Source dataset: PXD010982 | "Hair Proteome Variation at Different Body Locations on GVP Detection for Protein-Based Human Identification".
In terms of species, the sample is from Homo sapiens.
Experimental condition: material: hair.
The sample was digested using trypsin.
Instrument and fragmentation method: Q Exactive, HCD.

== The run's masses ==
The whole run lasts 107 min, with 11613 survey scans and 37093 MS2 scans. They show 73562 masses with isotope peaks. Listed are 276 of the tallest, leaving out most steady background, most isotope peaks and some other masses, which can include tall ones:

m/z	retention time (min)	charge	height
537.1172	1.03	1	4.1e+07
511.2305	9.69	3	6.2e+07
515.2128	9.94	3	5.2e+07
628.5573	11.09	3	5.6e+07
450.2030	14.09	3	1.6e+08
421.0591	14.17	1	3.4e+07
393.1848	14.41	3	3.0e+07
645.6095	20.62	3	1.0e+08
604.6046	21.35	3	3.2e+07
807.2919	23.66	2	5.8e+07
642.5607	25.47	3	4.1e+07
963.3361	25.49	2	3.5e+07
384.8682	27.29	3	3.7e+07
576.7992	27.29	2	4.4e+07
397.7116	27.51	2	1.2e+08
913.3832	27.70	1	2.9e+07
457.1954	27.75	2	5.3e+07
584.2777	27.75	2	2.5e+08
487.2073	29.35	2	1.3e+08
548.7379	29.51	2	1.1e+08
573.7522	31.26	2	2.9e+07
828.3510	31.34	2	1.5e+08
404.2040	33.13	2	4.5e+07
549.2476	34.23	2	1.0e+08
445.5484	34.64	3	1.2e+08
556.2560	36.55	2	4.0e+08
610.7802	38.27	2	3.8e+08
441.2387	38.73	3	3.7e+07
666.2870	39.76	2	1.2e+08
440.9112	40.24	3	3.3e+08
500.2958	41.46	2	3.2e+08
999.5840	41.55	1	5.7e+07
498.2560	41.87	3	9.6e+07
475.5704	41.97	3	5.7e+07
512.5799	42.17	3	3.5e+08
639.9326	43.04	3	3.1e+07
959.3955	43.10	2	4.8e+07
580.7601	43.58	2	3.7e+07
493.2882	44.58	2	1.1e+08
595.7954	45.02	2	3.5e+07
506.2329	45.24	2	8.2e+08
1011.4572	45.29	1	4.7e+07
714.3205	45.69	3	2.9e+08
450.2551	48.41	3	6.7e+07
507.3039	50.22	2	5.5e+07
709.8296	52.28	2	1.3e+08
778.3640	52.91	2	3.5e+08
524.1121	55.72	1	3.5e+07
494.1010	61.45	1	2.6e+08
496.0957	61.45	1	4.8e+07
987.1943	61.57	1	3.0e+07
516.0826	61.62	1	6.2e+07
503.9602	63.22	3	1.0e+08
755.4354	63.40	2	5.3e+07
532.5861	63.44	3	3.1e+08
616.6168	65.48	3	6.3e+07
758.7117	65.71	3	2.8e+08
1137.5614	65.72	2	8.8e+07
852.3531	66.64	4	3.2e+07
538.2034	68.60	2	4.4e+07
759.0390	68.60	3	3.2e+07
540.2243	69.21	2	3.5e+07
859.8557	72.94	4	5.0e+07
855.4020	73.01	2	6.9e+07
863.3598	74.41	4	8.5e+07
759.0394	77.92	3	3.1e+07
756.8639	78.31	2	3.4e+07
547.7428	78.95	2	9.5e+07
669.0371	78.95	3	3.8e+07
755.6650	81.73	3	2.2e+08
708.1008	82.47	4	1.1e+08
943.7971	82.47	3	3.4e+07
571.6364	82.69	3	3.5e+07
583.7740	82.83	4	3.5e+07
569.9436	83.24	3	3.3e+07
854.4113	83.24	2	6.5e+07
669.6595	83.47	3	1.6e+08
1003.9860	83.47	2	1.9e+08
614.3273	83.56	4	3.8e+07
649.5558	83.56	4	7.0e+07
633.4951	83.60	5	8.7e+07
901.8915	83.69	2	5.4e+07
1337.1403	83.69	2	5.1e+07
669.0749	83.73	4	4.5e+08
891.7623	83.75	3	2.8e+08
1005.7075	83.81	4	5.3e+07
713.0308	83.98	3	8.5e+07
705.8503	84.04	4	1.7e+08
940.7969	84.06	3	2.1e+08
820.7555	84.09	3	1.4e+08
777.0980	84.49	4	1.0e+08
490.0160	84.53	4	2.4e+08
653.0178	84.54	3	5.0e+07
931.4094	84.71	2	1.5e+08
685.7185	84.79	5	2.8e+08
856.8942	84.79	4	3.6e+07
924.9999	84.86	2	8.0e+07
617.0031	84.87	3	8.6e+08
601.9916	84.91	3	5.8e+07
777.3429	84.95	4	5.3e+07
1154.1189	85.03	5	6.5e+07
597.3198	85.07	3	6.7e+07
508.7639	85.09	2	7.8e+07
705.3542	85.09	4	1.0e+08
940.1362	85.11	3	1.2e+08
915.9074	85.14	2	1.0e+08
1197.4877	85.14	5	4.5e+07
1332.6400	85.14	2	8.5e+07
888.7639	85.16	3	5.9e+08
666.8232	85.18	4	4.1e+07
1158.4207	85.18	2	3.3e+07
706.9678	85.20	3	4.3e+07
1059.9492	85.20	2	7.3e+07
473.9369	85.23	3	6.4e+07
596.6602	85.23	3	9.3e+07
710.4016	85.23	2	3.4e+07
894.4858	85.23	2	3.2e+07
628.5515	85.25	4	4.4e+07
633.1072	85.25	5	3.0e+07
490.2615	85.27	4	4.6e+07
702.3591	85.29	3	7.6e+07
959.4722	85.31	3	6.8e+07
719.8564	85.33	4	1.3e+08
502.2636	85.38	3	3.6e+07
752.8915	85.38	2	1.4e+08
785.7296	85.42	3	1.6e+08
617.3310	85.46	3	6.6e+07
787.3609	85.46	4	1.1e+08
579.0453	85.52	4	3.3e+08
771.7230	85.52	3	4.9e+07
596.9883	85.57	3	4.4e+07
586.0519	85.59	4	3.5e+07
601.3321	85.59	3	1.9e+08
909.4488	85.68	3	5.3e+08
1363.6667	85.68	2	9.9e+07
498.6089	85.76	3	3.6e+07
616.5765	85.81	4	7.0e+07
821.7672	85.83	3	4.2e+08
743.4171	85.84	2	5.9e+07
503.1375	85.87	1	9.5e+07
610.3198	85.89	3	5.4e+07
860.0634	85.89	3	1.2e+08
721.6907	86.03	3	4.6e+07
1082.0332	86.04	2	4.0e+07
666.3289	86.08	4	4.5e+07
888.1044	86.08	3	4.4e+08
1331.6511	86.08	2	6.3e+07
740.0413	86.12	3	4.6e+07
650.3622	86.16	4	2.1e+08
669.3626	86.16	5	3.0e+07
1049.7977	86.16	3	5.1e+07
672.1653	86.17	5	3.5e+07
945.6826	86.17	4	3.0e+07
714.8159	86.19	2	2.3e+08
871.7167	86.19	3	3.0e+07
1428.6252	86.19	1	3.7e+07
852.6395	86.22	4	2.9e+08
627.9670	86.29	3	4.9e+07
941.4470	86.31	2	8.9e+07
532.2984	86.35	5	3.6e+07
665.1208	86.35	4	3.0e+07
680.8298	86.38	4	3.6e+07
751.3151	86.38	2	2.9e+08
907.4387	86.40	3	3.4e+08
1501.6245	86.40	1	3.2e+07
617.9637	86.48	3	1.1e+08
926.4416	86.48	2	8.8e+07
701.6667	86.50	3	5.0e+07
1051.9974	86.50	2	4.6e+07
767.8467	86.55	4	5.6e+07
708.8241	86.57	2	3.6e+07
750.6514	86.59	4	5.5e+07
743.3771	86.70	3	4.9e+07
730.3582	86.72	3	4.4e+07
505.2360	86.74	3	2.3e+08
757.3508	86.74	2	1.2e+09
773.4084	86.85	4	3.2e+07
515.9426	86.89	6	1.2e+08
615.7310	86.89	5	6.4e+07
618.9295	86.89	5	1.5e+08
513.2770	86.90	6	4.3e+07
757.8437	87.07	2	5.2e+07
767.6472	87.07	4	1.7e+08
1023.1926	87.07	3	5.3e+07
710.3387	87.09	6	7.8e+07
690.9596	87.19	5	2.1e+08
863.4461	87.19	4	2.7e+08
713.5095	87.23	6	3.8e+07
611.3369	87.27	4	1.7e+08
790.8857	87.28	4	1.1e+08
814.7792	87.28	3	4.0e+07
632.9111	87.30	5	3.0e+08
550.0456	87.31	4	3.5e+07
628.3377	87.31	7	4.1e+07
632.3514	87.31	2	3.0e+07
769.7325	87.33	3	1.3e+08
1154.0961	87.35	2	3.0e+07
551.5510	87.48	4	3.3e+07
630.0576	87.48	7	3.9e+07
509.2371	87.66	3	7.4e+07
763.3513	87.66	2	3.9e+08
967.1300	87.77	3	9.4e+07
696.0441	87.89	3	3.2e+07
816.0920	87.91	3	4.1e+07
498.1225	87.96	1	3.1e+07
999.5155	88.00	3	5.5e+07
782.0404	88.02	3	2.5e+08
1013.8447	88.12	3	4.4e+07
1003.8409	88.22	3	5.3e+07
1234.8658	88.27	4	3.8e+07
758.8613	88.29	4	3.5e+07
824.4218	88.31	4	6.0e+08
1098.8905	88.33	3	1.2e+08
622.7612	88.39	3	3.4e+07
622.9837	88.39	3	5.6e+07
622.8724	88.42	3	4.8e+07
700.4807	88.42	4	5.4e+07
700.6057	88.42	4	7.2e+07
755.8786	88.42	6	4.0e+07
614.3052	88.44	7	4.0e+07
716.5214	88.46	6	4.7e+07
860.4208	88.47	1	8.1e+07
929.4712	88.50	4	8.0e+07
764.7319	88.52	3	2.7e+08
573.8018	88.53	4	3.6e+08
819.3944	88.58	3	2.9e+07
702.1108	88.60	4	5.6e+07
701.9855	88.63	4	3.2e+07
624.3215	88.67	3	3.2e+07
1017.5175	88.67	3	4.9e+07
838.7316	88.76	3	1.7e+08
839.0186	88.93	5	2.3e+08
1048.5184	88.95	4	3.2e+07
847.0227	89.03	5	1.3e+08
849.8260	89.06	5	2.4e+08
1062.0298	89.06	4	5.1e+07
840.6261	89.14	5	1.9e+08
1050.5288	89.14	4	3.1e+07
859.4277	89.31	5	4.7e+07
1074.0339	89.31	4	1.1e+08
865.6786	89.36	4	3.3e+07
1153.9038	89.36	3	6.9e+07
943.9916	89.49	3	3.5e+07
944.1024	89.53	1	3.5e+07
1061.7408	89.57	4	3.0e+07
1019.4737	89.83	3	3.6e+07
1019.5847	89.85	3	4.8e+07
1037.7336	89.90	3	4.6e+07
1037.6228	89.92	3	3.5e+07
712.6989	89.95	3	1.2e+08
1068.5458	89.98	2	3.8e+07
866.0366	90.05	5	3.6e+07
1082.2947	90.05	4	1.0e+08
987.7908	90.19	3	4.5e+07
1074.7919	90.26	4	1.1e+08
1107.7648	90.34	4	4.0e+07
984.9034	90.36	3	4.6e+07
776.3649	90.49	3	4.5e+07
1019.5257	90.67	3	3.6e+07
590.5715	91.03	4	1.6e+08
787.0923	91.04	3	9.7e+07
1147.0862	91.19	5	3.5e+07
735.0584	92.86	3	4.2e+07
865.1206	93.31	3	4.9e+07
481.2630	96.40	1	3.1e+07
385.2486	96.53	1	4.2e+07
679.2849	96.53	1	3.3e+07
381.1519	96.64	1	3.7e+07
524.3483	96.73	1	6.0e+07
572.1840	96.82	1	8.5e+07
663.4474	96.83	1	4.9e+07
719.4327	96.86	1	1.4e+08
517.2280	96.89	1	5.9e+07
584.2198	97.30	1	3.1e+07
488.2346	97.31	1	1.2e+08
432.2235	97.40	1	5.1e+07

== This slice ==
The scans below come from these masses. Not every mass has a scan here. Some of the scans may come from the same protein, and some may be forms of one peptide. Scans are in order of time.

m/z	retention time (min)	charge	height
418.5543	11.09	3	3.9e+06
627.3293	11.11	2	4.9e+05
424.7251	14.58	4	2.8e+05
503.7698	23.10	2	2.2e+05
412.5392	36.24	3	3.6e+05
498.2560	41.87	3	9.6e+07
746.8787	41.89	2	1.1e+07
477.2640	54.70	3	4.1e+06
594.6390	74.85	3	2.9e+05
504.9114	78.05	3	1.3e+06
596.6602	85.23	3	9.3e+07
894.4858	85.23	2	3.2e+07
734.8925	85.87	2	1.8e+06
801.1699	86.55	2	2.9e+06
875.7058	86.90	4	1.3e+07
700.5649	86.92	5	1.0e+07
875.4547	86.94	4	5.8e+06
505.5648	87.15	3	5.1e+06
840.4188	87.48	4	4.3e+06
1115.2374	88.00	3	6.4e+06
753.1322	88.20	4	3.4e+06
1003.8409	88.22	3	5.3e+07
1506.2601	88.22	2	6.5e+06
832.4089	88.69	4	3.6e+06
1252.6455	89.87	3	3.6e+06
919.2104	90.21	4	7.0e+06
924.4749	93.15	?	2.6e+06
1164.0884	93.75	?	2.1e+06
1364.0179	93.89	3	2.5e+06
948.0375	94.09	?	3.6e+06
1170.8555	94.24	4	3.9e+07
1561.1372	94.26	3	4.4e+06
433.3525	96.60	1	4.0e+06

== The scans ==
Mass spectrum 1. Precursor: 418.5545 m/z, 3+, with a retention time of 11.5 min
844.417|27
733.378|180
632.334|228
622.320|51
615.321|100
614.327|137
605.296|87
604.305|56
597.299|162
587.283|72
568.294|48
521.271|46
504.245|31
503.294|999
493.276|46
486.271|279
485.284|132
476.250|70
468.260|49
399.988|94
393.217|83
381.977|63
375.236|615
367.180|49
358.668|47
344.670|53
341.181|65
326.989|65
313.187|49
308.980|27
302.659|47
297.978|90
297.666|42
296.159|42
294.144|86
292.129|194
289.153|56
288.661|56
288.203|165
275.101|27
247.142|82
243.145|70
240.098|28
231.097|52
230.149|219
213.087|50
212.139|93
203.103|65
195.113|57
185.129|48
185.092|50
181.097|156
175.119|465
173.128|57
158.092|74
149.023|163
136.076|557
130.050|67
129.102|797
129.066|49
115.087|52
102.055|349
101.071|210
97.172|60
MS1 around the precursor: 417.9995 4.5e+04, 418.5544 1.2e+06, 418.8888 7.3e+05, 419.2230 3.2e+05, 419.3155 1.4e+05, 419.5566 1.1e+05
Best match: TKYQTEQSLR
Certainty: 98%
Annotation:
mz,ion
101.071,imm(Q)
102.055,imm(E)
136.076,imm(Y)
158.092,y1-NH3
175.119,y1
203.103,int TE-CO
212.139,b2-H2O
213.087,int TE-H2O
230.149,b2
231.097,int TE
243.145,y4-H2O++
288.203,y2
292.129,int YQ
302.659,b5-H2O++
367.180,b6-H2O++
375.236,y3
393.217,b3
485.284,y4-H2O
486.271,y4-NH3
493.276,a4
503.294,y4
504.245,b4-NH3
521.271,b4
568.294,y9-NH3++
604.305,b5-H2O
605.296,b5-NH3
614.327,y5-H2O
622.320,b5
632.334,y5
733.378,y6
844.417,y7-NH3

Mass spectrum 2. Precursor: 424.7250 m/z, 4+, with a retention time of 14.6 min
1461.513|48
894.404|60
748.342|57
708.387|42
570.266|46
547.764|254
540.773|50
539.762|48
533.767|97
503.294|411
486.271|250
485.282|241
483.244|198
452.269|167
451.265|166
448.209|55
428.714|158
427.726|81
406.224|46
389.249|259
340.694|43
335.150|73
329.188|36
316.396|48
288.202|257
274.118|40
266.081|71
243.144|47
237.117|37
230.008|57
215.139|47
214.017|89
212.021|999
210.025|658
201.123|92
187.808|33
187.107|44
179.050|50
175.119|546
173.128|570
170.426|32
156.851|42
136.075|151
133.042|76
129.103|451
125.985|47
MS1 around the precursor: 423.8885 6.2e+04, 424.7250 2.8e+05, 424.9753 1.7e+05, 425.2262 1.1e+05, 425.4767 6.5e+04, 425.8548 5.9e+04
Best match: SLKQNHEQEVNTLR
Certainty: 99%
Annotation:
mz,ion
173.128,a2
175.119,y1
201.123,b2
215.139,int TL
243.144,y4-H2O++
288.202,y2
389.249,y3
483.244,b8++
485.282,y4-H2O
486.271,y4-NH3
503.294,y4
547.764,b9++

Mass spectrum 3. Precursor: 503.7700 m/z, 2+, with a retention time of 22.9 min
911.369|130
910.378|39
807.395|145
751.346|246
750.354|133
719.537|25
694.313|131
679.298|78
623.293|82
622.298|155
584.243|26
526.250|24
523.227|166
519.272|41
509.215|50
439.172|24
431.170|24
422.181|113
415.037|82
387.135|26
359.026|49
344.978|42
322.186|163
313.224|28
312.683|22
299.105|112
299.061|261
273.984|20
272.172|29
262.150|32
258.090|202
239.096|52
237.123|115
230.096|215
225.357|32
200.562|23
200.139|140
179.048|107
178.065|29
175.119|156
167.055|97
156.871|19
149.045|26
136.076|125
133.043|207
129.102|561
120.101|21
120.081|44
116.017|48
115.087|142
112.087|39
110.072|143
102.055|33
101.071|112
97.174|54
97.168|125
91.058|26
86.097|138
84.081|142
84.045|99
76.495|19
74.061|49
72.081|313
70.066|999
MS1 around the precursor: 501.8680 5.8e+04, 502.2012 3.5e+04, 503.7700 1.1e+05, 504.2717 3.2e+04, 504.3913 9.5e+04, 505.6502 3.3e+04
Best match: AKLAADDFR
Certainty: 35%
Lower-ranked matches: something unlisted - 65%
Annotation:
mz,ion
84.081,imm(K-NH3)
86.097,imm(L/I)
112.087,imm(R-NH3)
120.081,imm(F)
175.119,y1
200.139,b2
313.224,b3
322.186,y2
694.313,y6
807.395,y7

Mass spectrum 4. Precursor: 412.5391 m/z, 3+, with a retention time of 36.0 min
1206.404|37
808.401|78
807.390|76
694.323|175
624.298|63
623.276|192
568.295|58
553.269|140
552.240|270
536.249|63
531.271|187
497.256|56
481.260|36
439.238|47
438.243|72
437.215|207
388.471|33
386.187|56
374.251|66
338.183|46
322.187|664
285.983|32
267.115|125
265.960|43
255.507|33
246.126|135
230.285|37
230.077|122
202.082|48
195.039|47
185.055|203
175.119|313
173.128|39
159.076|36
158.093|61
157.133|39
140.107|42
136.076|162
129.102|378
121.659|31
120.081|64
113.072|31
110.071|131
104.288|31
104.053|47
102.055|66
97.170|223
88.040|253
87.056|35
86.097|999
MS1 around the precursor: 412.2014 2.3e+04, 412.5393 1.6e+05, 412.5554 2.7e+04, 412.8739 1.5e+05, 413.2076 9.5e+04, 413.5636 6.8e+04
Best match: DNAKLAADDFR
Certainty: 99%
Annotation:
mz,ion
86.097,imm(L/I)
87.056,imm(N)
88.040,a1
120.081,imm(F)
158.093,y1-NH3
175.119,y1
202.082,a2
230.077,b2
322.187,y2
437.215,y3
552.240,y4
623.276,y5
694.323,y6
807.390,y7

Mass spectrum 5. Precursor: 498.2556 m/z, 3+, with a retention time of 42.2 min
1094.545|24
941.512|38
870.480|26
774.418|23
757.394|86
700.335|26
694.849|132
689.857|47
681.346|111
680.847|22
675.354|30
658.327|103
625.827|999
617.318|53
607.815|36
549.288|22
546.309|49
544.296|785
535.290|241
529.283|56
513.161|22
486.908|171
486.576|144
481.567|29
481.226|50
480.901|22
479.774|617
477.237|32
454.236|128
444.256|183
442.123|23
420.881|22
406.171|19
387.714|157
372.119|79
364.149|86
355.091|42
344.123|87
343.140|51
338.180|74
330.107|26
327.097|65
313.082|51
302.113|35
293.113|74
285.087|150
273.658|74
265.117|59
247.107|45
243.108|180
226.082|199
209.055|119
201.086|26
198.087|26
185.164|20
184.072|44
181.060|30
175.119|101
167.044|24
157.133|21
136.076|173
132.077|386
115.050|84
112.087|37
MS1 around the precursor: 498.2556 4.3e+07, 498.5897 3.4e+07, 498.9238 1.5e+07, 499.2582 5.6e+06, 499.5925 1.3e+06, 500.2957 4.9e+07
Best match: NQYEALVETNRR
Certainty: 99%
Annotation:
mz,ion
112.087,imm(R-NH3)
136.076,imm(Y)
175.119,y1
201.086,int EA
226.082,b2-NH3
243.108,b2
265.117,int YE-CO
273.658,y4++
293.113,int YE
338.180,y5++
364.149,int YEA
387.714,y6++
406.171,b3
444.256,y7++
477.237,int YEAL
479.774,y8++
529.283,y4-NH3
535.290,y9-H2O++
544.296,y9++
546.309,y4
617.318,y10-NH3++
625.827,y10++
658.327,y5-NH3
675.354,y5
680.847,y11-H2O++
681.346,y11-NH3++
689.857,y11++
757.394,y6-NH3
774.418,y6
870.480,y7-NH3
941.512,y8-NH3

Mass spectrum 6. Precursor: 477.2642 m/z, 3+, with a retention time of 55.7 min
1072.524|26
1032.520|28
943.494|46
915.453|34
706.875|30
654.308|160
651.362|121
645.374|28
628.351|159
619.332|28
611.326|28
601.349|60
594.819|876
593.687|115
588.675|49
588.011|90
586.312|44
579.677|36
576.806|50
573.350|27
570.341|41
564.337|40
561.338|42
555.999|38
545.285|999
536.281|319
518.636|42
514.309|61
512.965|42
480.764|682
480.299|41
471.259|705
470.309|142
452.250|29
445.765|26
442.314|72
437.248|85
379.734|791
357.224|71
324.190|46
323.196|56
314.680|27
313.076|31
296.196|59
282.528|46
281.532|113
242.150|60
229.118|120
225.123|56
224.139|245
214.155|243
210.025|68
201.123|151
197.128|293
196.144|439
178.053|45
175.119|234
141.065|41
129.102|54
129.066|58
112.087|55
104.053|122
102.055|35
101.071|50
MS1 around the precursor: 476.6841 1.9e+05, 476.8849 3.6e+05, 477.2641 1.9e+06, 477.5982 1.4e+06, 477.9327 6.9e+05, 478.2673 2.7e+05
Best match: QLVESDINSLRR
Certainty: 99%
Annotation:
mz,ion
101.071,a1
102.055,imm(E)
112.087,imm(R-NH3)
175.119,y1
201.123,int SL
214.155,a2
224.139,b2-H2O
225.123,b2-NH3
229.118,int VE
242.150,b2
314.680,y5-NH3++
323.196,y5++
324.190,b3-NH3
357.224,int SLR
379.734,y6++
437.248,y7++
452.250,b4-H2O
471.259,precursor-H2O+++
480.764,y8++
514.309,y4-NH3
536.281,y9-H2O++
545.285,y9++
586.312,y10-NH3++
594.819,y10++
619.332,b11-H2O++
628.351,y5-NH3
645.374,y5
651.362,y11++
654.308,b6-H2O
943.494,y8-NH3

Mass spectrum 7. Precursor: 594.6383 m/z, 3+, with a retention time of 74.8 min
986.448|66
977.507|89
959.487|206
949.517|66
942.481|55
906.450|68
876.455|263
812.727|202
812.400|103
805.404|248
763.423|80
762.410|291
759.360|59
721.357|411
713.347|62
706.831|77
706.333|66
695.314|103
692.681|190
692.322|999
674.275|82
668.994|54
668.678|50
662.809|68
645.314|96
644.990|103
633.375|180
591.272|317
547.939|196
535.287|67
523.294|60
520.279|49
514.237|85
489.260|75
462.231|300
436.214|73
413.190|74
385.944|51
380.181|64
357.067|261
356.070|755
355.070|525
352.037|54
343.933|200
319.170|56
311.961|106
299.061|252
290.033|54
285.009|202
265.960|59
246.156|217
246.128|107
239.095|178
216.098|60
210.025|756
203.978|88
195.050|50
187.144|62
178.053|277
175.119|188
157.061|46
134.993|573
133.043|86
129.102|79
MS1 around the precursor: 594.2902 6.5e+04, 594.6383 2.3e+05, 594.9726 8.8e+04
Best match: LRYSLENTLTESEAR
Certainty: 99%
Annotation:
mz,ion
175.119,y1
246.156,y2
462.231,y4
489.260,b8++
591.272,y5
633.375,b5
692.322,y6
762.410,b6
805.404,y7
876.455,b7
906.450,y8
959.487,b8-H2O
977.507,b8

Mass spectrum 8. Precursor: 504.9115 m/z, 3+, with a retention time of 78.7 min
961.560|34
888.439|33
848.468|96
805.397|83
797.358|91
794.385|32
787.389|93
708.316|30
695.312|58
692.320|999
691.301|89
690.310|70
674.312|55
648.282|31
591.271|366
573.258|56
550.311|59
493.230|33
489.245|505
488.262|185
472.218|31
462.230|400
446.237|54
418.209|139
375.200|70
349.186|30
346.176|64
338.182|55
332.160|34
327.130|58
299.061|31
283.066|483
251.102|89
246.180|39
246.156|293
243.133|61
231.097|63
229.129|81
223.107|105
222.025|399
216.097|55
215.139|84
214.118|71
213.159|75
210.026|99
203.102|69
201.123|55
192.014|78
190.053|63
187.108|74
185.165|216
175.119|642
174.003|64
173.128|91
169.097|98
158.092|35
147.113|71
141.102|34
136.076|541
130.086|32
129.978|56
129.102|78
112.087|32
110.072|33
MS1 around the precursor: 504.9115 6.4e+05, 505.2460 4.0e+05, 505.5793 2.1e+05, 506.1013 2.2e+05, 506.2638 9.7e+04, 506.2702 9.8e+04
Compared with scan 7, the neutral mass is about 269.18 Da lighter. Recurring here: that scan's y1, y2, y4, y5, y6 and y7. Moved by the same mass: that scan's b6 to 493.230 (b4 here), b8 to 708.316 (b6 here).
Best match: YSLENTLTESEAR
Certainty: 99%
Annotation:
mz,ion
112.087,imm(R-NH3)
136.076,imm(Y)
158.092,y1-NH3
173.128,int SL-CO
175.119,y1
201.123,int SL
203.102,int TE-CO
215.139,int TL
216.097,int NT
223.107,a2
229.129,y2-NH3
231.097,int TE
243.133,int LE
246.156,y2
251.102,b2
346.176,b3-H2O
375.200,y3
462.230,y4
493.230,b4
573.258,y5-H2O
591.271,y5
674.312,y6-H2O
690.310,b6-H2O
691.301,b6-NH3
692.320,y6
708.316,b6
787.389,y7-H2O
805.397,y7
888.439,y8-H2O

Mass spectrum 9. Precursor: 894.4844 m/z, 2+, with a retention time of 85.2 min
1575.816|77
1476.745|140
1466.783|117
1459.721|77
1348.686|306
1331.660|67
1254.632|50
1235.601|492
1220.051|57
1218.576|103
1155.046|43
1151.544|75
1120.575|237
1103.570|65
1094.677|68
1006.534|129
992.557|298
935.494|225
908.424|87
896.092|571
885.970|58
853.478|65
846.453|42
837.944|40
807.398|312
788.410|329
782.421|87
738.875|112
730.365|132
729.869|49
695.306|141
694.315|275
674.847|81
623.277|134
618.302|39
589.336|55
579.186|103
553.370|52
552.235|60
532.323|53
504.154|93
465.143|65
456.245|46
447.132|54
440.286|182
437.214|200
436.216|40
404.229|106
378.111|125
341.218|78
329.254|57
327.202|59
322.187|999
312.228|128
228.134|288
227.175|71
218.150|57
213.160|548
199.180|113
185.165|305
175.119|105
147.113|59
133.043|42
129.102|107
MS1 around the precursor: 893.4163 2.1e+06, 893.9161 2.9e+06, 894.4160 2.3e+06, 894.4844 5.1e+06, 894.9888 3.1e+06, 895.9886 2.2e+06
Compared with scan 4, this peptide measures about 552.36 Da heavier. The peaks in common include scan 4's y1, y2, y3, y5, y6 and y7.
Best match: LVVQIDNAKLAADDFR
Certainty: 99%
Annotation:
mz,ion
175.119,y1
185.165,a2
213.160,b2
228.134,int VQ
312.228,b3
322.187,y2
327.202,int VVQ
341.218,int VQI
437.214,y3
440.286,b4
456.245,int VQID
553.370,b5
618.302,y11++
623.277,y5
674.847,y12++
694.315,y6
729.869,y13-H2O++
730.365,y13-NH3++
738.875,y13++
788.410,y14++
807.398,y7
837.944,y15++
853.478,b8
885.970,precursor-NH3++
935.494,y8
1006.534,y9
1120.575,y10
1218.576,y11-NH3
1235.601,y11
1331.660,y12-NH3
1348.686,y12
1459.721,y13-NH3
1466.783,b14
1476.745,y13
1575.816,y14

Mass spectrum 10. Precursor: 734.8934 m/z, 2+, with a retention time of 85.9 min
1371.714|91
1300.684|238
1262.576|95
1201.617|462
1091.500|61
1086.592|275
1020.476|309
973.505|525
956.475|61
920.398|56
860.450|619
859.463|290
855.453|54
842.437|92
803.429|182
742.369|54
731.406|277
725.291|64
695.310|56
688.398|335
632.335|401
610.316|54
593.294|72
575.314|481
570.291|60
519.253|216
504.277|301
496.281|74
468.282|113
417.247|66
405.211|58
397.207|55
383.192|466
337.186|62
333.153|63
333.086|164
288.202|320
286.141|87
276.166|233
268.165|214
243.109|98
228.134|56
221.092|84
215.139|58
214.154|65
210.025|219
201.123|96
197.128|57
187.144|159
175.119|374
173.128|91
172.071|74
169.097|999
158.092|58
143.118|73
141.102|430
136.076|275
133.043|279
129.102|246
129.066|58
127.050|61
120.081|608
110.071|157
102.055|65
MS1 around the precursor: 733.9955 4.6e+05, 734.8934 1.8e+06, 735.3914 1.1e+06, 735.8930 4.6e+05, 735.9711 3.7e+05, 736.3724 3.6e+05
Best match: PAVDLNQVLNETR
Certainty: 99%
Annotation:
mz,ion
102.055,imm(E)
141.102,a2
158.092,y1-NH3
169.097,b2
175.119,y1
228.134,int LN
243.109,int NQ
268.165,b3
276.166,y2
286.141,int AVD
383.192,b4
405.211,y3
468.282,a5
496.281,b5
519.253,y4
593.294,b6-NH3
610.316,b6
632.335,y5
731.406,y6
842.437,y7-NH3
859.463,y7
956.475,y8-NH3
973.505,y8
1086.592,y9
1201.617,y10
1300.684,y11
1371.714,y12

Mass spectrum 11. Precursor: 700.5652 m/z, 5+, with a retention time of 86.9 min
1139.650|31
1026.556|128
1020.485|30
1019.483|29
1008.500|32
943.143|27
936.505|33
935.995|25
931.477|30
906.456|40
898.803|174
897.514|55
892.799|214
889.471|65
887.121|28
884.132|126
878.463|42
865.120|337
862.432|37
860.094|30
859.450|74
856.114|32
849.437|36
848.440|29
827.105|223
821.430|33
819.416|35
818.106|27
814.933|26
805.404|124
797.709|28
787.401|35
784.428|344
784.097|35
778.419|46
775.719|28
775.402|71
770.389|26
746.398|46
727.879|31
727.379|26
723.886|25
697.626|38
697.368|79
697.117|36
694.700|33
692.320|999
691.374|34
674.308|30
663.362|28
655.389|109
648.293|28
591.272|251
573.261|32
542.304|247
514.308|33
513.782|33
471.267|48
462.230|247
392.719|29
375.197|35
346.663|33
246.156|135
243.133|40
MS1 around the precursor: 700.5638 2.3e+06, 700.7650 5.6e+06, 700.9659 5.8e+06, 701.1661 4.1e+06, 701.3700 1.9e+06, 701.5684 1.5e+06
Against scan 7, the neutral mass is about 1716.90 Da heavier. Recurring here: scan 7's y2, y4, y5, y6, y7 and y8.
Best match: RTVNALEIELQAQHNLRYSLENTLTESEAR
Certainty: 99%
Annotation:
mz,ion
243.133,int LE
246.156,y2
346.663,y6++
375.197,y3
392.719,b7++
462.230,y4
471.267,b4
513.782,b9++
514.308,a5
542.304,b5
573.261,y5-H2O
591.272,y5
655.389,b6
674.308,y6-H2O
692.320,y6
746.398,b19+++
784.097,b20+++
784.428,b7
805.404,y7
827.105,b21+++
859.450,b15++
865.120,b22+++
897.514,b8
898.803,b23+++
906.456,y8
936.505,b24+++
1008.500,y17-NH3++
1020.485,y9
1026.556,b9
1139.650,b10

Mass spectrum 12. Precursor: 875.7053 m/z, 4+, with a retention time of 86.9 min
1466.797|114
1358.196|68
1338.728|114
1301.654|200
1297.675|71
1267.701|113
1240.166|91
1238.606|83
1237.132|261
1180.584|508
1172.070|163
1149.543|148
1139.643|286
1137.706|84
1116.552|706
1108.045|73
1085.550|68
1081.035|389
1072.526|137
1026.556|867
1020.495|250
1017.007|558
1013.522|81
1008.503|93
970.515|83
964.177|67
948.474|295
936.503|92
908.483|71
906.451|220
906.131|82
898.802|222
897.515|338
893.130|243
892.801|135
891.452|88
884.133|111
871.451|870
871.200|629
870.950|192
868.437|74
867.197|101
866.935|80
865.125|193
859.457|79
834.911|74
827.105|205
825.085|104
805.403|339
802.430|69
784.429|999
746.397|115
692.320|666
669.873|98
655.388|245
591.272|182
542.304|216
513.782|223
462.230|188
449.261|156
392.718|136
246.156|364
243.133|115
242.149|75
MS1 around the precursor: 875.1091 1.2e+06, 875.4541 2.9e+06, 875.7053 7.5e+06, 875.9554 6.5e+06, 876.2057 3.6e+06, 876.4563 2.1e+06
Best match: RTVNALEIELQAQHNLRYSLENTLTESEAR isolated at M+1
Certainty: 99%
Annotation:
mz,ion
242.149,int LQ
243.133,int LE
246.156,y2
392.718,b7++
449.261,b8++
462.230,y4
513.782,b9++
542.304,b5
591.272,y5
655.388,b6
669.873,b12++
692.320,y6
746.397,b19+++
784.429,b7
802.430,b14++
805.403,y7
825.085,y21+++
827.105,b21+++
834.911,y14++
859.457,b15++
865.125,b22+++
870.950,precursor-H2O++++
871.200,precursor-NH3++++
871.451,precursor-NH3++++ isotope
891.452,y15++
897.515,b8
898.802,b23+++
906.451,y8
936.503,b24+++
948.474,y16++
1017.007,y17++
1020.495,y9
1026.556,b9
1072.526,y18-NH3++
1081.035,y18++
1108.045,y19-NH3++
1116.552,y19++
1139.643,b10
1149.543,y10
1172.070,y20-NH3++
1180.584,y20++
1237.132,y21++
1240.166,b21++
1267.701,b11
1301.654,y22++
1338.728,b12
1358.196,y23++
1466.797,b13

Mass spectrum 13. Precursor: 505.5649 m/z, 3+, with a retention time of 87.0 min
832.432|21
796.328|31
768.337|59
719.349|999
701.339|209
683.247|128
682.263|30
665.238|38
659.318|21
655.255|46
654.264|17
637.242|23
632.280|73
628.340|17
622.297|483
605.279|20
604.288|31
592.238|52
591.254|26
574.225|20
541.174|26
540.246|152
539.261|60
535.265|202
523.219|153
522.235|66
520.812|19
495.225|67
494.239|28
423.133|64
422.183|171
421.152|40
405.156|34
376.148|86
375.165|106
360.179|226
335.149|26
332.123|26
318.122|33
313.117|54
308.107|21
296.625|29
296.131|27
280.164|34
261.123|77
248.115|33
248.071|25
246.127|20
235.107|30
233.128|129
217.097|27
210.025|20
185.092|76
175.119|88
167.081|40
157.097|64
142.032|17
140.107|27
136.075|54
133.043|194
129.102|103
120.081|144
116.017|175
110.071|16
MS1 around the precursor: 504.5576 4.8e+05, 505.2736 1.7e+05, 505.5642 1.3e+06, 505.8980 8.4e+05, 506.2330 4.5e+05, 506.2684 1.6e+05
Best match: PYN(+0.98)FC(+57.02)LPSLSC(+57.02)R
Certainty: 95%
Annotation:
mz,ion
120.081,imm(F)
133.043,imm(C(cam))
136.075,imm(Y)
157.097,int PS-CO
167.081,int PS-H2O
175.119,y1
185.092,int PS
233.128,a2
248.071,int SC(+57.02)
261.123,b2
308.107,int FC(+57.02)
318.122,y2-NH3
335.149,y2
360.179,y6++
376.148,b3
405.156,y3-NH3
422.183,y3
423.133,int N(+0.98)FC(+57.02)
495.225,a4
523.219,b4
535.265,y4
604.288,y5-H2O
622.297,y5
655.255,a5
665.238,b5-H2O
683.247,b5
701.339,y6-H2O
719.349,y6
768.337,a6
796.328,b6
832.432,y7

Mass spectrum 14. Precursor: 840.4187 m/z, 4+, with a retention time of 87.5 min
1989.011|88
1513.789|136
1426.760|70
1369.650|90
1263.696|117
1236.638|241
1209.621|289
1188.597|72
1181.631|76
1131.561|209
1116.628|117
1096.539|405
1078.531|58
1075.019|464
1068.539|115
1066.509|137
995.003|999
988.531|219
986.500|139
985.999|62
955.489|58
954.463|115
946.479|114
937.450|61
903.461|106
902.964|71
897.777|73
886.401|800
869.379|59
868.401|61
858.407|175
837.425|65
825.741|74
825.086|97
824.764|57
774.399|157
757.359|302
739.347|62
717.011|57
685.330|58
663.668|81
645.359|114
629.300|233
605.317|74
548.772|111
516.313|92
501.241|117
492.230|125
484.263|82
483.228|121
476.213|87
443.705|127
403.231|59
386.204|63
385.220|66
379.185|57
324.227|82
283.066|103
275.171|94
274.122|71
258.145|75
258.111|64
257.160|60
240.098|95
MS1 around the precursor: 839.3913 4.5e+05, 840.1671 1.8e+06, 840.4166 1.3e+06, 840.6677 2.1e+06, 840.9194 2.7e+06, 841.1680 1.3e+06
Best match: ERSQQQEPLLC(+57.02)PSYQSYFKTIEELQQK isolated at M+1
Certainty: 99%
Annotation:
mz,ion
240.098,int QE-H2O
257.160,y2-H2O
258.111,int QE
258.145,y2-NH3
274.122,int LC(+57.02)
275.171,y2
324.227,int PLL
379.185,b6++
385.220,y3-H2O
386.204,y3-NH3
403.231,y3
443.705,b7++
476.213,int PSYQ
483.228,b4-H2O
492.230,b8++
501.241,b4
516.313,y4
548.772,b9++
605.317,b10++
629.300,b5
645.359,y5
663.668,y16+++
685.330,b11++
717.011,y17+++
739.347,b6-H2O
757.359,b6
774.399,y6
858.407,a7
869.379,b7-NH3
886.401,b7
902.964,y14++
903.461,y14++ isotope
946.479,y15++
985.999,y16-H2O++
986.500,y16-H2O++ isotope
988.531,y8
995.003,y16++
1066.509,y17-NH3++
1068.539,a9
1075.019,y17++
1078.531,b9-H2O
1096.539,b9
1116.628,y9
1131.561,y18++
1181.631,a10
1209.621,b10
1236.638,y20++
1263.696,y10
1369.650,b11
1426.760,y11
1513.789,y12
1989.011,y16

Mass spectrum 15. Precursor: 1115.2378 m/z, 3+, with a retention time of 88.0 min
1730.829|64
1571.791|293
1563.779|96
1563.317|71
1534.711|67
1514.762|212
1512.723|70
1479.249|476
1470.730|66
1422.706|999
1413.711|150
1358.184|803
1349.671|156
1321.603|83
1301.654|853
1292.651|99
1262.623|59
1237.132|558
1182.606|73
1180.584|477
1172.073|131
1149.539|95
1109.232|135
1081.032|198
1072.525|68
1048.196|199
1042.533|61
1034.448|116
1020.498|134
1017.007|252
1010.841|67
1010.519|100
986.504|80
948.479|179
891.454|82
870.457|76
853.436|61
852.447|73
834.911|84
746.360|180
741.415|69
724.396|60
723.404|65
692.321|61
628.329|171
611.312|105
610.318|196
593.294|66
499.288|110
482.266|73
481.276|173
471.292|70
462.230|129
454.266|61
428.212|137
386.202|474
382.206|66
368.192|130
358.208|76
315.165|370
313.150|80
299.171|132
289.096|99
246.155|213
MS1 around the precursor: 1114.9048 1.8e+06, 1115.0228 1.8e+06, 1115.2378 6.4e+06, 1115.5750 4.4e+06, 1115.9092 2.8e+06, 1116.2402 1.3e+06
Best match: TVNALEIELQAQHNLRYSLENTLTESEAR isolated at M+1
Certainty: 99%
Annotation:
mz,ion
246.155,y2
299.171,int NAL
315.165,b3
358.208,a4
368.192,b4-H2O
386.202,b4
428.212,int NALE
462.230,y4
471.292,a5
481.276,b5-H2O
482.266,b5-NH3
499.288,b5
610.318,b6-H2O
611.312,b6-NH3
628.329,b6
692.321,y6
723.404,b7-H2O
724.396,b7-NH3
741.415,b7
834.911,y14++
852.447,b8-H2O
853.436,b8-NH3
870.457,b8
891.454,y15++
948.479,y16++
1017.007,y17++
1020.498,y9
1048.196,y27+++
1072.525,y18-NH3++
1081.032,y18++
1109.232,precursor-NH3+++
1149.539,y10
1172.073,y20-NH3++
1180.584,y20++
1237.132,y21++
1262.623,y11
1292.651,y22-H2O++
1301.654,y22++
1349.671,y12
1358.184,y23++
1413.711,y24-H2O++
1422.706,y24++
1470.730,y25-NH3++
1479.249,y25++
1512.723,y13
1514.762,y26++
1571.791,y27++

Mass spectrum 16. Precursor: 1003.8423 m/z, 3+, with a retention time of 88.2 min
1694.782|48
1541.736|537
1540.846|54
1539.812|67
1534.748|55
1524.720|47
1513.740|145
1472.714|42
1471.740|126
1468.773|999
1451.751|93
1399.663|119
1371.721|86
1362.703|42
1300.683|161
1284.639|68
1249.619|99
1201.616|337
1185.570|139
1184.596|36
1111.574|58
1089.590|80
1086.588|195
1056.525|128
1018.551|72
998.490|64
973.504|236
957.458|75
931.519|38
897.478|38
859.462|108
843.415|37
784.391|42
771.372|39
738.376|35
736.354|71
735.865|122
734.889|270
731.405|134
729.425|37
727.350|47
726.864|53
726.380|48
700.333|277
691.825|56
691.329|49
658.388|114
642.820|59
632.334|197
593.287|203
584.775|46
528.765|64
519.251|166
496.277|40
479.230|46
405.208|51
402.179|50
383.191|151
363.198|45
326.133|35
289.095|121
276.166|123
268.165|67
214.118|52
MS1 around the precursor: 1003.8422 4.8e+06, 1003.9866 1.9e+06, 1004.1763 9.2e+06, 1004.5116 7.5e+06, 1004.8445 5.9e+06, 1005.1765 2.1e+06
Relative to scan 10, this peptide measures about 1540.73 Da heavier. Recurring here: scan 10's y5, y6, y7, y8, y9, y10, y11 and y12.
Best match: C(+57.02)QLGDRLNVEVDAAPAVDLNQVLNETR
Certainty: 99%
Annotation:
mz,ion
268.165,int PAV
276.166,y2
289.095,b2
383.191,int PAVD
402.179,b3
405.208,y3
479.230,b8++
496.277,int PAVDL
519.251,y4
528.765,b9++
584.775,b10-NH3++
593.287,b10++
632.334,y5
642.820,b11++
691.329,b12-H2O++
691.825,b12-NH3++
700.333,b12++
726.380,y13-NH3++
731.405,y6
734.889,y13++
771.372,b14++
843.415,b7
859.462,y7
957.458,b8
973.504,y8
1056.525,b9
1086.588,y9
1184.596,y10-NH3
1185.570,b10
1201.616,y10
1284.639,b11
1300.683,y11
1371.721,y12
1399.663,b12
1451.751,y13-NH3
1468.773,y13
1513.740,a14
1524.720,b14-NH3
1539.812,y14
1541.736,b14
Probable co-eluting peptide: GGVVC(+57.02)GDLC(+57.02)ASTTAPVVSTR (2+, m/z 1003.99): b3 214.118, y3 363.198, y6 658.388, y7 729.425, y9 931.519, y10 1018.551, y11 1089.590, y12 1249.619, y13 1362.703, y15 1534.748, y16 1694.782

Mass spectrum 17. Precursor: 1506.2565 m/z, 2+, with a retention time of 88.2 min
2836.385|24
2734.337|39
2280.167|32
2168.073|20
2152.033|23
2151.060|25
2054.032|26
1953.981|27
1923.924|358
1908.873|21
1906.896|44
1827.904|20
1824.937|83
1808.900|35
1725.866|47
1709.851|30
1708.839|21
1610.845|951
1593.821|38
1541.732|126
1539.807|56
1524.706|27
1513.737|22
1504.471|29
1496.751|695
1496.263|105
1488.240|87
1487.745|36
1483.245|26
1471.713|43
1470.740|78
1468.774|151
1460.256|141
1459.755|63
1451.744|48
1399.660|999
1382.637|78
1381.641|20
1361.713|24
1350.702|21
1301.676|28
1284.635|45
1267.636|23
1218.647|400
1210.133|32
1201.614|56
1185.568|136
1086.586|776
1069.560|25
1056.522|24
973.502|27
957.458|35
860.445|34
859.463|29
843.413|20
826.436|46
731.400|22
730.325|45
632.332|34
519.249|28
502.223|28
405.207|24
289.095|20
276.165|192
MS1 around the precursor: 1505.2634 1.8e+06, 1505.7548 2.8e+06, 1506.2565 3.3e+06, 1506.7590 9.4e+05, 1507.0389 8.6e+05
Best match: C(+57.02)QLGDRLNVEVDAAPAVDLNQVLNETR isolated at M+2
Certainty: 99%
Annotation:
mz,ion
276.165,y2
289.095,b2
405.207,y3
502.223,y4-NH3
519.249,y4
632.332,y5
730.325,b6
731.400,y6
843.413,b7
859.463,y7
957.458,b8
973.502,y8
1056.522,b9
1069.560,y9-NH3
1086.586,y9
1185.568,b10
1201.614,y10
1210.133,y22-NH3++
1218.647,y22++
1267.636,y23-NH3++
1284.635,b11
1381.641,b12-H2O
1382.637,b12-NH3
1399.660,b12
1451.744,y13-NH3
1468.774,y13
1496.263,precursor-H2O++
1496.751,precursor-NH3++
1513.737,a14
1524.706,b14-NH3
1539.807,y14
1541.732,b14
1593.821,y15-NH3
1610.845,y15
1708.839,y16-NH3
1709.851,y16-NH3 isotope
1725.866,y16
1808.900,b17
1824.937,y17
1906.896,b18-NH3
1923.924,b18
1953.981,y18
2151.060,b20
2280.167,y21
2734.337,b25

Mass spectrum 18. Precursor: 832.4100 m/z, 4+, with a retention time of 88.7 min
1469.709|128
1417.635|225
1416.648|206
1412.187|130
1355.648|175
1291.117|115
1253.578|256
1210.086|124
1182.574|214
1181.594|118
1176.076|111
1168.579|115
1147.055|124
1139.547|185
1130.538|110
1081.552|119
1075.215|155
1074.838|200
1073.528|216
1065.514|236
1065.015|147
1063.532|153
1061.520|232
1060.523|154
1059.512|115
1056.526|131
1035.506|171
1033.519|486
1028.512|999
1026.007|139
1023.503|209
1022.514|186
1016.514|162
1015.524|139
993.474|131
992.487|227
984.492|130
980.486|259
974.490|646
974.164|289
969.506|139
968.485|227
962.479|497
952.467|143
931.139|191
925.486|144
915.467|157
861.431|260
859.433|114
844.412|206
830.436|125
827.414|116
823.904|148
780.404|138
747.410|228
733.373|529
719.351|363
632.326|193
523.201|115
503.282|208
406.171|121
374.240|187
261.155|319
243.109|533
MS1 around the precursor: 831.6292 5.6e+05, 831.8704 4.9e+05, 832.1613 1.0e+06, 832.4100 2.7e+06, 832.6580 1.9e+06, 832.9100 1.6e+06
Best match: NQYEALVETNRREVEQWFATQTEELNK isolated at M+1
Certainty: 99%
Annotation:
mz,ion
243.109,b2
261.155,y2
374.240,y3
406.171,b3
503.282,y4
632.326,y5
733.373,y6
844.412,y7-NH3
861.431,y7
931.139,y23+++
962.479,y8
974.164,y24+++
974.490,y24+++ isotope
980.486,b16++
1028.512,y25+++
1033.519,y9
1065.015,b17-NH3++
1065.514,b17-NH3++ isotope
1073.528,b17++
1147.055,b18++
1182.574,b19++
1412.187,b23++

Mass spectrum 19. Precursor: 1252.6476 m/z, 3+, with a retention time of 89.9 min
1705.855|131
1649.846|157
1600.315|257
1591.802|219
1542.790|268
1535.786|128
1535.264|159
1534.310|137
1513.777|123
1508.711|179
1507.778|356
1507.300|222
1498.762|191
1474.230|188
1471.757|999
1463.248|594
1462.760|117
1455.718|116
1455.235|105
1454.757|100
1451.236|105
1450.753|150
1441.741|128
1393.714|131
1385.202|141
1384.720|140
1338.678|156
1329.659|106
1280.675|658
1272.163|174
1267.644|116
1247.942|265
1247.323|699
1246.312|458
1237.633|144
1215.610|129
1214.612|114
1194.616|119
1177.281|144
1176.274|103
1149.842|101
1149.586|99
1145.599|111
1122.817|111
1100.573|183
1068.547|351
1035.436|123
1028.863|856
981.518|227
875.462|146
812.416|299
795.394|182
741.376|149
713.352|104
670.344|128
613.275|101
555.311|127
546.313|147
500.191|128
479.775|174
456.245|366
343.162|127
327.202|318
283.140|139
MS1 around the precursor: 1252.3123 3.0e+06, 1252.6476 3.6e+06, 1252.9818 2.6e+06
Best match: LNVEVDAAPAVDLNQVLNETRNQYEALVETNRR isolated at M+2
Certainty: 90%
Annotation:
mz,ion
327.202,b3
343.162,int NVE
456.245,b4
479.775,y8++
546.313,y4
555.311,b5
670.344,b6
741.376,b7
795.394,b8-NH3
812.416,b8
875.462,y14++
1176.274,y31+++
1194.616,b12
1215.610,y20-NH3++
1246.312,precursor-NH3+++
1272.163,y21-NH3++
1280.675,y21++
1329.659,y22-NH3++
1462.760,y25-H2O++
1463.248,y25-NH3++
1471.757,y25++
1498.762,y26-NH3++
1507.300,y26++
1534.310,y27-NH3++
1542.790,y27++
1591.802,y28-NH3++
1600.315,y28++
1649.846,y29++
1705.855,y30-NH3++

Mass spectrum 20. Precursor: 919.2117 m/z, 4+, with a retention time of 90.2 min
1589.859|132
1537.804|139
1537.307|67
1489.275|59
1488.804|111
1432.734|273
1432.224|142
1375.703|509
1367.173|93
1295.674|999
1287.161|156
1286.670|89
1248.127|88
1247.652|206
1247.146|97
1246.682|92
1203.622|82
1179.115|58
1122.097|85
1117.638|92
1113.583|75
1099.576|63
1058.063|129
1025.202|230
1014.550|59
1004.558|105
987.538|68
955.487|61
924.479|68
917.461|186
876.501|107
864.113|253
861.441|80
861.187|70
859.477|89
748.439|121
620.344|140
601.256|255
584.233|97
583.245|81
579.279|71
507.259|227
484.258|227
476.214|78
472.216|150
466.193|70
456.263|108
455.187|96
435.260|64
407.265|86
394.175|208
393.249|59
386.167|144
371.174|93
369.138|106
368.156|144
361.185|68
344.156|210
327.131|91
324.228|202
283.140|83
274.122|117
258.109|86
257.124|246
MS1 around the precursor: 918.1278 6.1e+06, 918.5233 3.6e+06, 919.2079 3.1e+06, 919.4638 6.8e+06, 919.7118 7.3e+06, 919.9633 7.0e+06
Best match: SQQQEPLLC(+57.02)PSYQSYFKTIEELQQKILC(+57.02)SK
Certainty: 99%
Annotation:
mz,ion
257.124,int QQ
258.109,int QE
274.122,int LC(+57.02)
324.228,int PLL
327.131,b3-NH3
344.156,b3
368.156,int QQE-H2O
371.174,int LC(+57.02)P
386.167,int QQE
394.175,y3
455.187,b4-NH3
466.193,int SYQS
472.216,b4
476.214,int PSYQ
484.258,int PLLC(+57.02)
507.259,y4
583.245,b5-H2O
584.233,b5-NH3
601.256,b5
620.344,y5
748.439,y6
859.477,y14++
864.113,y21+++
876.501,y7
917.461,y22+++
924.479,b8
987.538,y8-NH3
1004.558,y8
1014.550,y16++
1025.202,y25+++
1058.063,y17++
1113.583,y18-NH3++
1117.638,y9
1122.097,y18++
1203.622,y19++
1246.682,y10
1247.146,y20++
1247.652,y20++ isotope
1286.670,y21-H2O++
1287.161,y21-NH3++
1295.674,y21++
1367.173,y22-NH3++
1432.224,y23++
1432.734,y23++ isotope
1488.804,y12
1537.307,y25++
1537.804,y25++ isotope
1589.859,y13

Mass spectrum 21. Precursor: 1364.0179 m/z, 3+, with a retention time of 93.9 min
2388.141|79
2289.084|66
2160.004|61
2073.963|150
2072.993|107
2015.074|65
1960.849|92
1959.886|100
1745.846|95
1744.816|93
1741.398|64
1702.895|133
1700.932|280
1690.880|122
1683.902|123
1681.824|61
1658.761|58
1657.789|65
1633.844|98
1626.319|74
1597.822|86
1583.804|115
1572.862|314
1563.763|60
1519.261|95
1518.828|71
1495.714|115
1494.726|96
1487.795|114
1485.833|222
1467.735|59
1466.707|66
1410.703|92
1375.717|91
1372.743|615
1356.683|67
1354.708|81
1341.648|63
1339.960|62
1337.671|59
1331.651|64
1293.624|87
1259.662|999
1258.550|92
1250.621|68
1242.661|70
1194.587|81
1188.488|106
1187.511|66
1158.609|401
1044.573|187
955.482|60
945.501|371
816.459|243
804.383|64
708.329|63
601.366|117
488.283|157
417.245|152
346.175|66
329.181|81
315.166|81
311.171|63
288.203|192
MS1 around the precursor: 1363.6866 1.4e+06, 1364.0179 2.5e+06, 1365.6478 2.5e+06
Best match: YSLENTLTESEARYSSQ(+0.98)LSQVQSLITNVESQLAEIR isolated at M+2
Certainty: 65%
Lower-ranked matches: YSLENTLTESEARYSSQLSQ(+0.98)VQSLITNVESQLAEIR isolated at M+2 - 20%
Annotation (first sequence):
mz,ion
288.203,y2
311.171,int NTL-H2O
315.166,int SQV
329.181,int NTL
346.175,b3-H2O
417.245,y3
488.283,y4
601.366,y5
708.329,b6
804.383,b7-NH3
816.459,y7
945.501,y8
1044.573,y9
1158.609,y10
1194.587,b21++
1259.662,y11
1354.708,y12-H2O
1372.743,y12
1375.717,y24++
1466.707,a13
1485.833,y13
1494.726,b13
1519.261,y27++
1563.763,b28-NH3++
1572.862,y14
1583.804,y28++
1657.789,b14
1681.824,y30-H2O++
1683.902,y15-NH3
1690.880,y30++
1700.932,y15
1741.398,y31++
1744.816,b15
1960.849,b17
2015.074,y18
2073.963,b18
2289.084,b20
2388.141,b21

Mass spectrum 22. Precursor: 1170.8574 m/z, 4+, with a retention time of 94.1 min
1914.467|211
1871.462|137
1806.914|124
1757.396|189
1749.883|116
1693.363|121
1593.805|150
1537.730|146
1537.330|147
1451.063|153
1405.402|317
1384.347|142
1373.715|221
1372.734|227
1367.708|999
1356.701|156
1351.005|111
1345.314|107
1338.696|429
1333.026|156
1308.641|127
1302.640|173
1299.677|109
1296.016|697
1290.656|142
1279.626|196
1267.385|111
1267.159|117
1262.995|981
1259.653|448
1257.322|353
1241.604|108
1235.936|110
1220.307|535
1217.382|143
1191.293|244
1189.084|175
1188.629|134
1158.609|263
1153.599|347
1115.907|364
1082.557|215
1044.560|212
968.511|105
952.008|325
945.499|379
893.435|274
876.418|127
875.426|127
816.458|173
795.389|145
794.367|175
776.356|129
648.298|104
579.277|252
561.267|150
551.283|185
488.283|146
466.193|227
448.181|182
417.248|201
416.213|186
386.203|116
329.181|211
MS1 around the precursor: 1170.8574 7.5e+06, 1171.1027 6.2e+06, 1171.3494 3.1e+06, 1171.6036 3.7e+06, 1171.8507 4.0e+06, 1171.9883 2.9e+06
Best match: YSSQLSQVQSLITNVESQLAEIRSDLERQNQEYQVLLDVR isolated at M+1
Certainty: 85%
Lower-ranked matches: something unlisted - 15%
Annotation:
mz,ion
329.181,int SQL
416.213,int SSQL
448.181,b4-H2O
466.193,b4
551.283,a5
561.267,b5-H2O
579.277,b5
648.298,b6-H2O
776.356,b7-H2O
794.367,b7
875.426,b8-H2O
876.418,b8-NH3
893.435,b8
952.008,y15++
1115.907,y28+++
1153.599,y29+++
1191.293,y30+++
1220.307,y31+++
1262.995,y32+++
1296.016,y33+++
1338.696,y34+++
1367.708,y35+++
1405.402,y36+++

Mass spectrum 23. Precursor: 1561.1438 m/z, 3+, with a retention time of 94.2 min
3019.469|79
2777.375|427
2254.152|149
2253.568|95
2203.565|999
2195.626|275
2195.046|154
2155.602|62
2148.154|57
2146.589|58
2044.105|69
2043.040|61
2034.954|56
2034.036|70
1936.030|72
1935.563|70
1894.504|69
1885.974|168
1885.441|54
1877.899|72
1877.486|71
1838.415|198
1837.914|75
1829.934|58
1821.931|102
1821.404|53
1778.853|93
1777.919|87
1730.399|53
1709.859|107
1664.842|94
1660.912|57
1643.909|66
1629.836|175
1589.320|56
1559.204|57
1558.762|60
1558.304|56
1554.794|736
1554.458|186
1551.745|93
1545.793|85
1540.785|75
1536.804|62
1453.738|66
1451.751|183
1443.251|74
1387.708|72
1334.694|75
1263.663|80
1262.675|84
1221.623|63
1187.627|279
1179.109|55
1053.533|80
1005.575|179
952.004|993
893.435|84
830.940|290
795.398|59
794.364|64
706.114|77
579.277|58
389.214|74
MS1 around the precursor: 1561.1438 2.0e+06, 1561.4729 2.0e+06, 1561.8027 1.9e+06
Best match: YSSQLSQVQSLITN(+0.98)VESQLAEIRSDLERQNQEYQVLLDVR isolated at M+1
Certainty: 45%
Lower-ranked matches: YSSQLSQVQSLITNVESQLAEIRSDLERQNQEYQVLLDVR isolated at M+2 - 40%
A deamidated peptide is hard to tell from a heavier isotope of the unmodified one.
Annotation (first sequence):
mz,ion
389.214,y3
579.277,b5
794.364,b7
830.940,y13++
893.435,b8
952.004,y15++
1005.575,y8
1179.109,y19-NH3++
1187.627,y19++
1221.623,b11
1262.675,y10
1334.694,b12
1443.251,y24-NH3++
1451.751,y24++
1554.794,precursor-H2O+++
1664.842,y28-H2O++
1709.859,b30++
1730.399,y29++
1777.919,y30-H2O++
1821.931,y31-NH3++
1838.415,b32++
1885.974,y15-NH3
2043.040,y35-NH3++
2146.589,b37++

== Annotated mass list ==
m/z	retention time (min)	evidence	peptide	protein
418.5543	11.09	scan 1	TKYQTEQSLR	KRT33B (or a close relative)
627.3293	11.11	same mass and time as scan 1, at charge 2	TKYQTEQSLR	KRT33B (or a close relative)
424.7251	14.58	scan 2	SLKQNHEQEVNTLR	KRT33B (or a close relative)
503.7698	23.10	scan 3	AKLAADDFR (only a guess)	KRT33B (or a close relative), if the peptide is right
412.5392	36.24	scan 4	DNAKLAADDFR	KRT33B (or a close relative)
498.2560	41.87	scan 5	NQYEALVETNRR	KRT33B (or a close relative)
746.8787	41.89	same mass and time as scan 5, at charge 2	NQYEALVETNRR	KRT33B (or a close relative)
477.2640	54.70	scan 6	QLVESDINSLRR	KRT33B (or a close relative)
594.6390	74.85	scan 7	LRYSLENTLTESEAR	KRT33B (or a close relative)
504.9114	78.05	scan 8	YSLENTLTESEAR	KRT33B (or a close relative)
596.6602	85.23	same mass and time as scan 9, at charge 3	LVVQIDNAKLAADDFR	KRT33B (or a close relative)
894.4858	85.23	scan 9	LVVQIDNAKLAADDFR	KRT33B (or a close relative)
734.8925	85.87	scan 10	PAVDLNQVLNETR	KRT33B (or a close relative)
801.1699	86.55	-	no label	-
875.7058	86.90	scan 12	RTVNALEIELQAQHNLRYSLENTLTESEAR isolated at M+1	KRT33B (or a close relative)
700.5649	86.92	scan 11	RTVNALEIELQAQHNLRYSLENTLTESEAR	KRT33B (or a close relative)
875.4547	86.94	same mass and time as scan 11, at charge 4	RTVNALEIELQAQHNLRYSLENTLTESEAR	KRT33B (or a close relative)
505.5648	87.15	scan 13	PYN(+0.98)FC(+57.02)LPSLSC(+57.02)R	KRT33B (or a close relative)
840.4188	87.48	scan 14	ERSQQQEPLLC(+57.02)PSYQSYFKTIEELQQK isolated at M+1	KRT33B (or a close relative)
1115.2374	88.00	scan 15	TVNALEIELQAQHNLRYSLENTLTESEAR isolated at M+1	KRT33B (or a close relative)
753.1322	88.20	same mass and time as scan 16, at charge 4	C(+57.02)QLGDRLNVEVDAAPAVDLNQVLNETR	KRT33B (or a close relative)
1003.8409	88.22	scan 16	C(+57.02)QLGDRLNVEVDAAPAVDLNQVLNETR	KRT33B (or a close relative)
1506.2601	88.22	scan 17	C(+57.02)QLGDRLNVEVDAAPAVDLNQVLNETR isolated at M+2	KRT33B (or a close relative)
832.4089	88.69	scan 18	NQYEALVETNRREVEQWFATQTEELNK isolated at M+1	KRT33B (or a close relative)
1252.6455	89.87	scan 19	LNVEVDAAPAVDLNQVLNETRNQYEALVETNRR isolated at M+2	KRT33B (or a close relative)
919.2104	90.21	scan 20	SQQQEPLLC(+57.02)PSYQSYFKTIEELQQKILC(+57.02)SK	KRT33B (or a close relative)
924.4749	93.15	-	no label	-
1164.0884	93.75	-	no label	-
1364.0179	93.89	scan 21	YSLENTLTESEARYSSQ(+0.98)LSQVQSLITNVESQLAEIR isolated at M+2 (uncertain)	KRT33B (or a close relative)
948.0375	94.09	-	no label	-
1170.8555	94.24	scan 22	YSSQLSQVQSLITNVESQLAEIRSDLERQNQEYQVLLDVR isolated at M+1	KRT33B (or a close relative)
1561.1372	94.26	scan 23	YSSQLSQVQSLITN(+0.98)VESQLAEIRSDLERQNQEYQVLLDVR isolated at M+1 (uncertain)	KRT33B (or a close relative)
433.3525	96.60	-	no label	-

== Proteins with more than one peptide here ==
- Scans 1, 2, 4, 5, 6, 7, 8, 9, 10, 11, 12, 13, 14, 15, 16, 17, 18, 19, 20, 21, 22 and 23: 19 peptides of Keratin, type I cuticular Ha3-II (KRT33B, Q14525). These scans cover residues 2-13, 90-121, 127-164, 189-256 and 277-346 of its 404 residues. 5 of the peptides could also come from a close relative. Scan 3 may belong here too.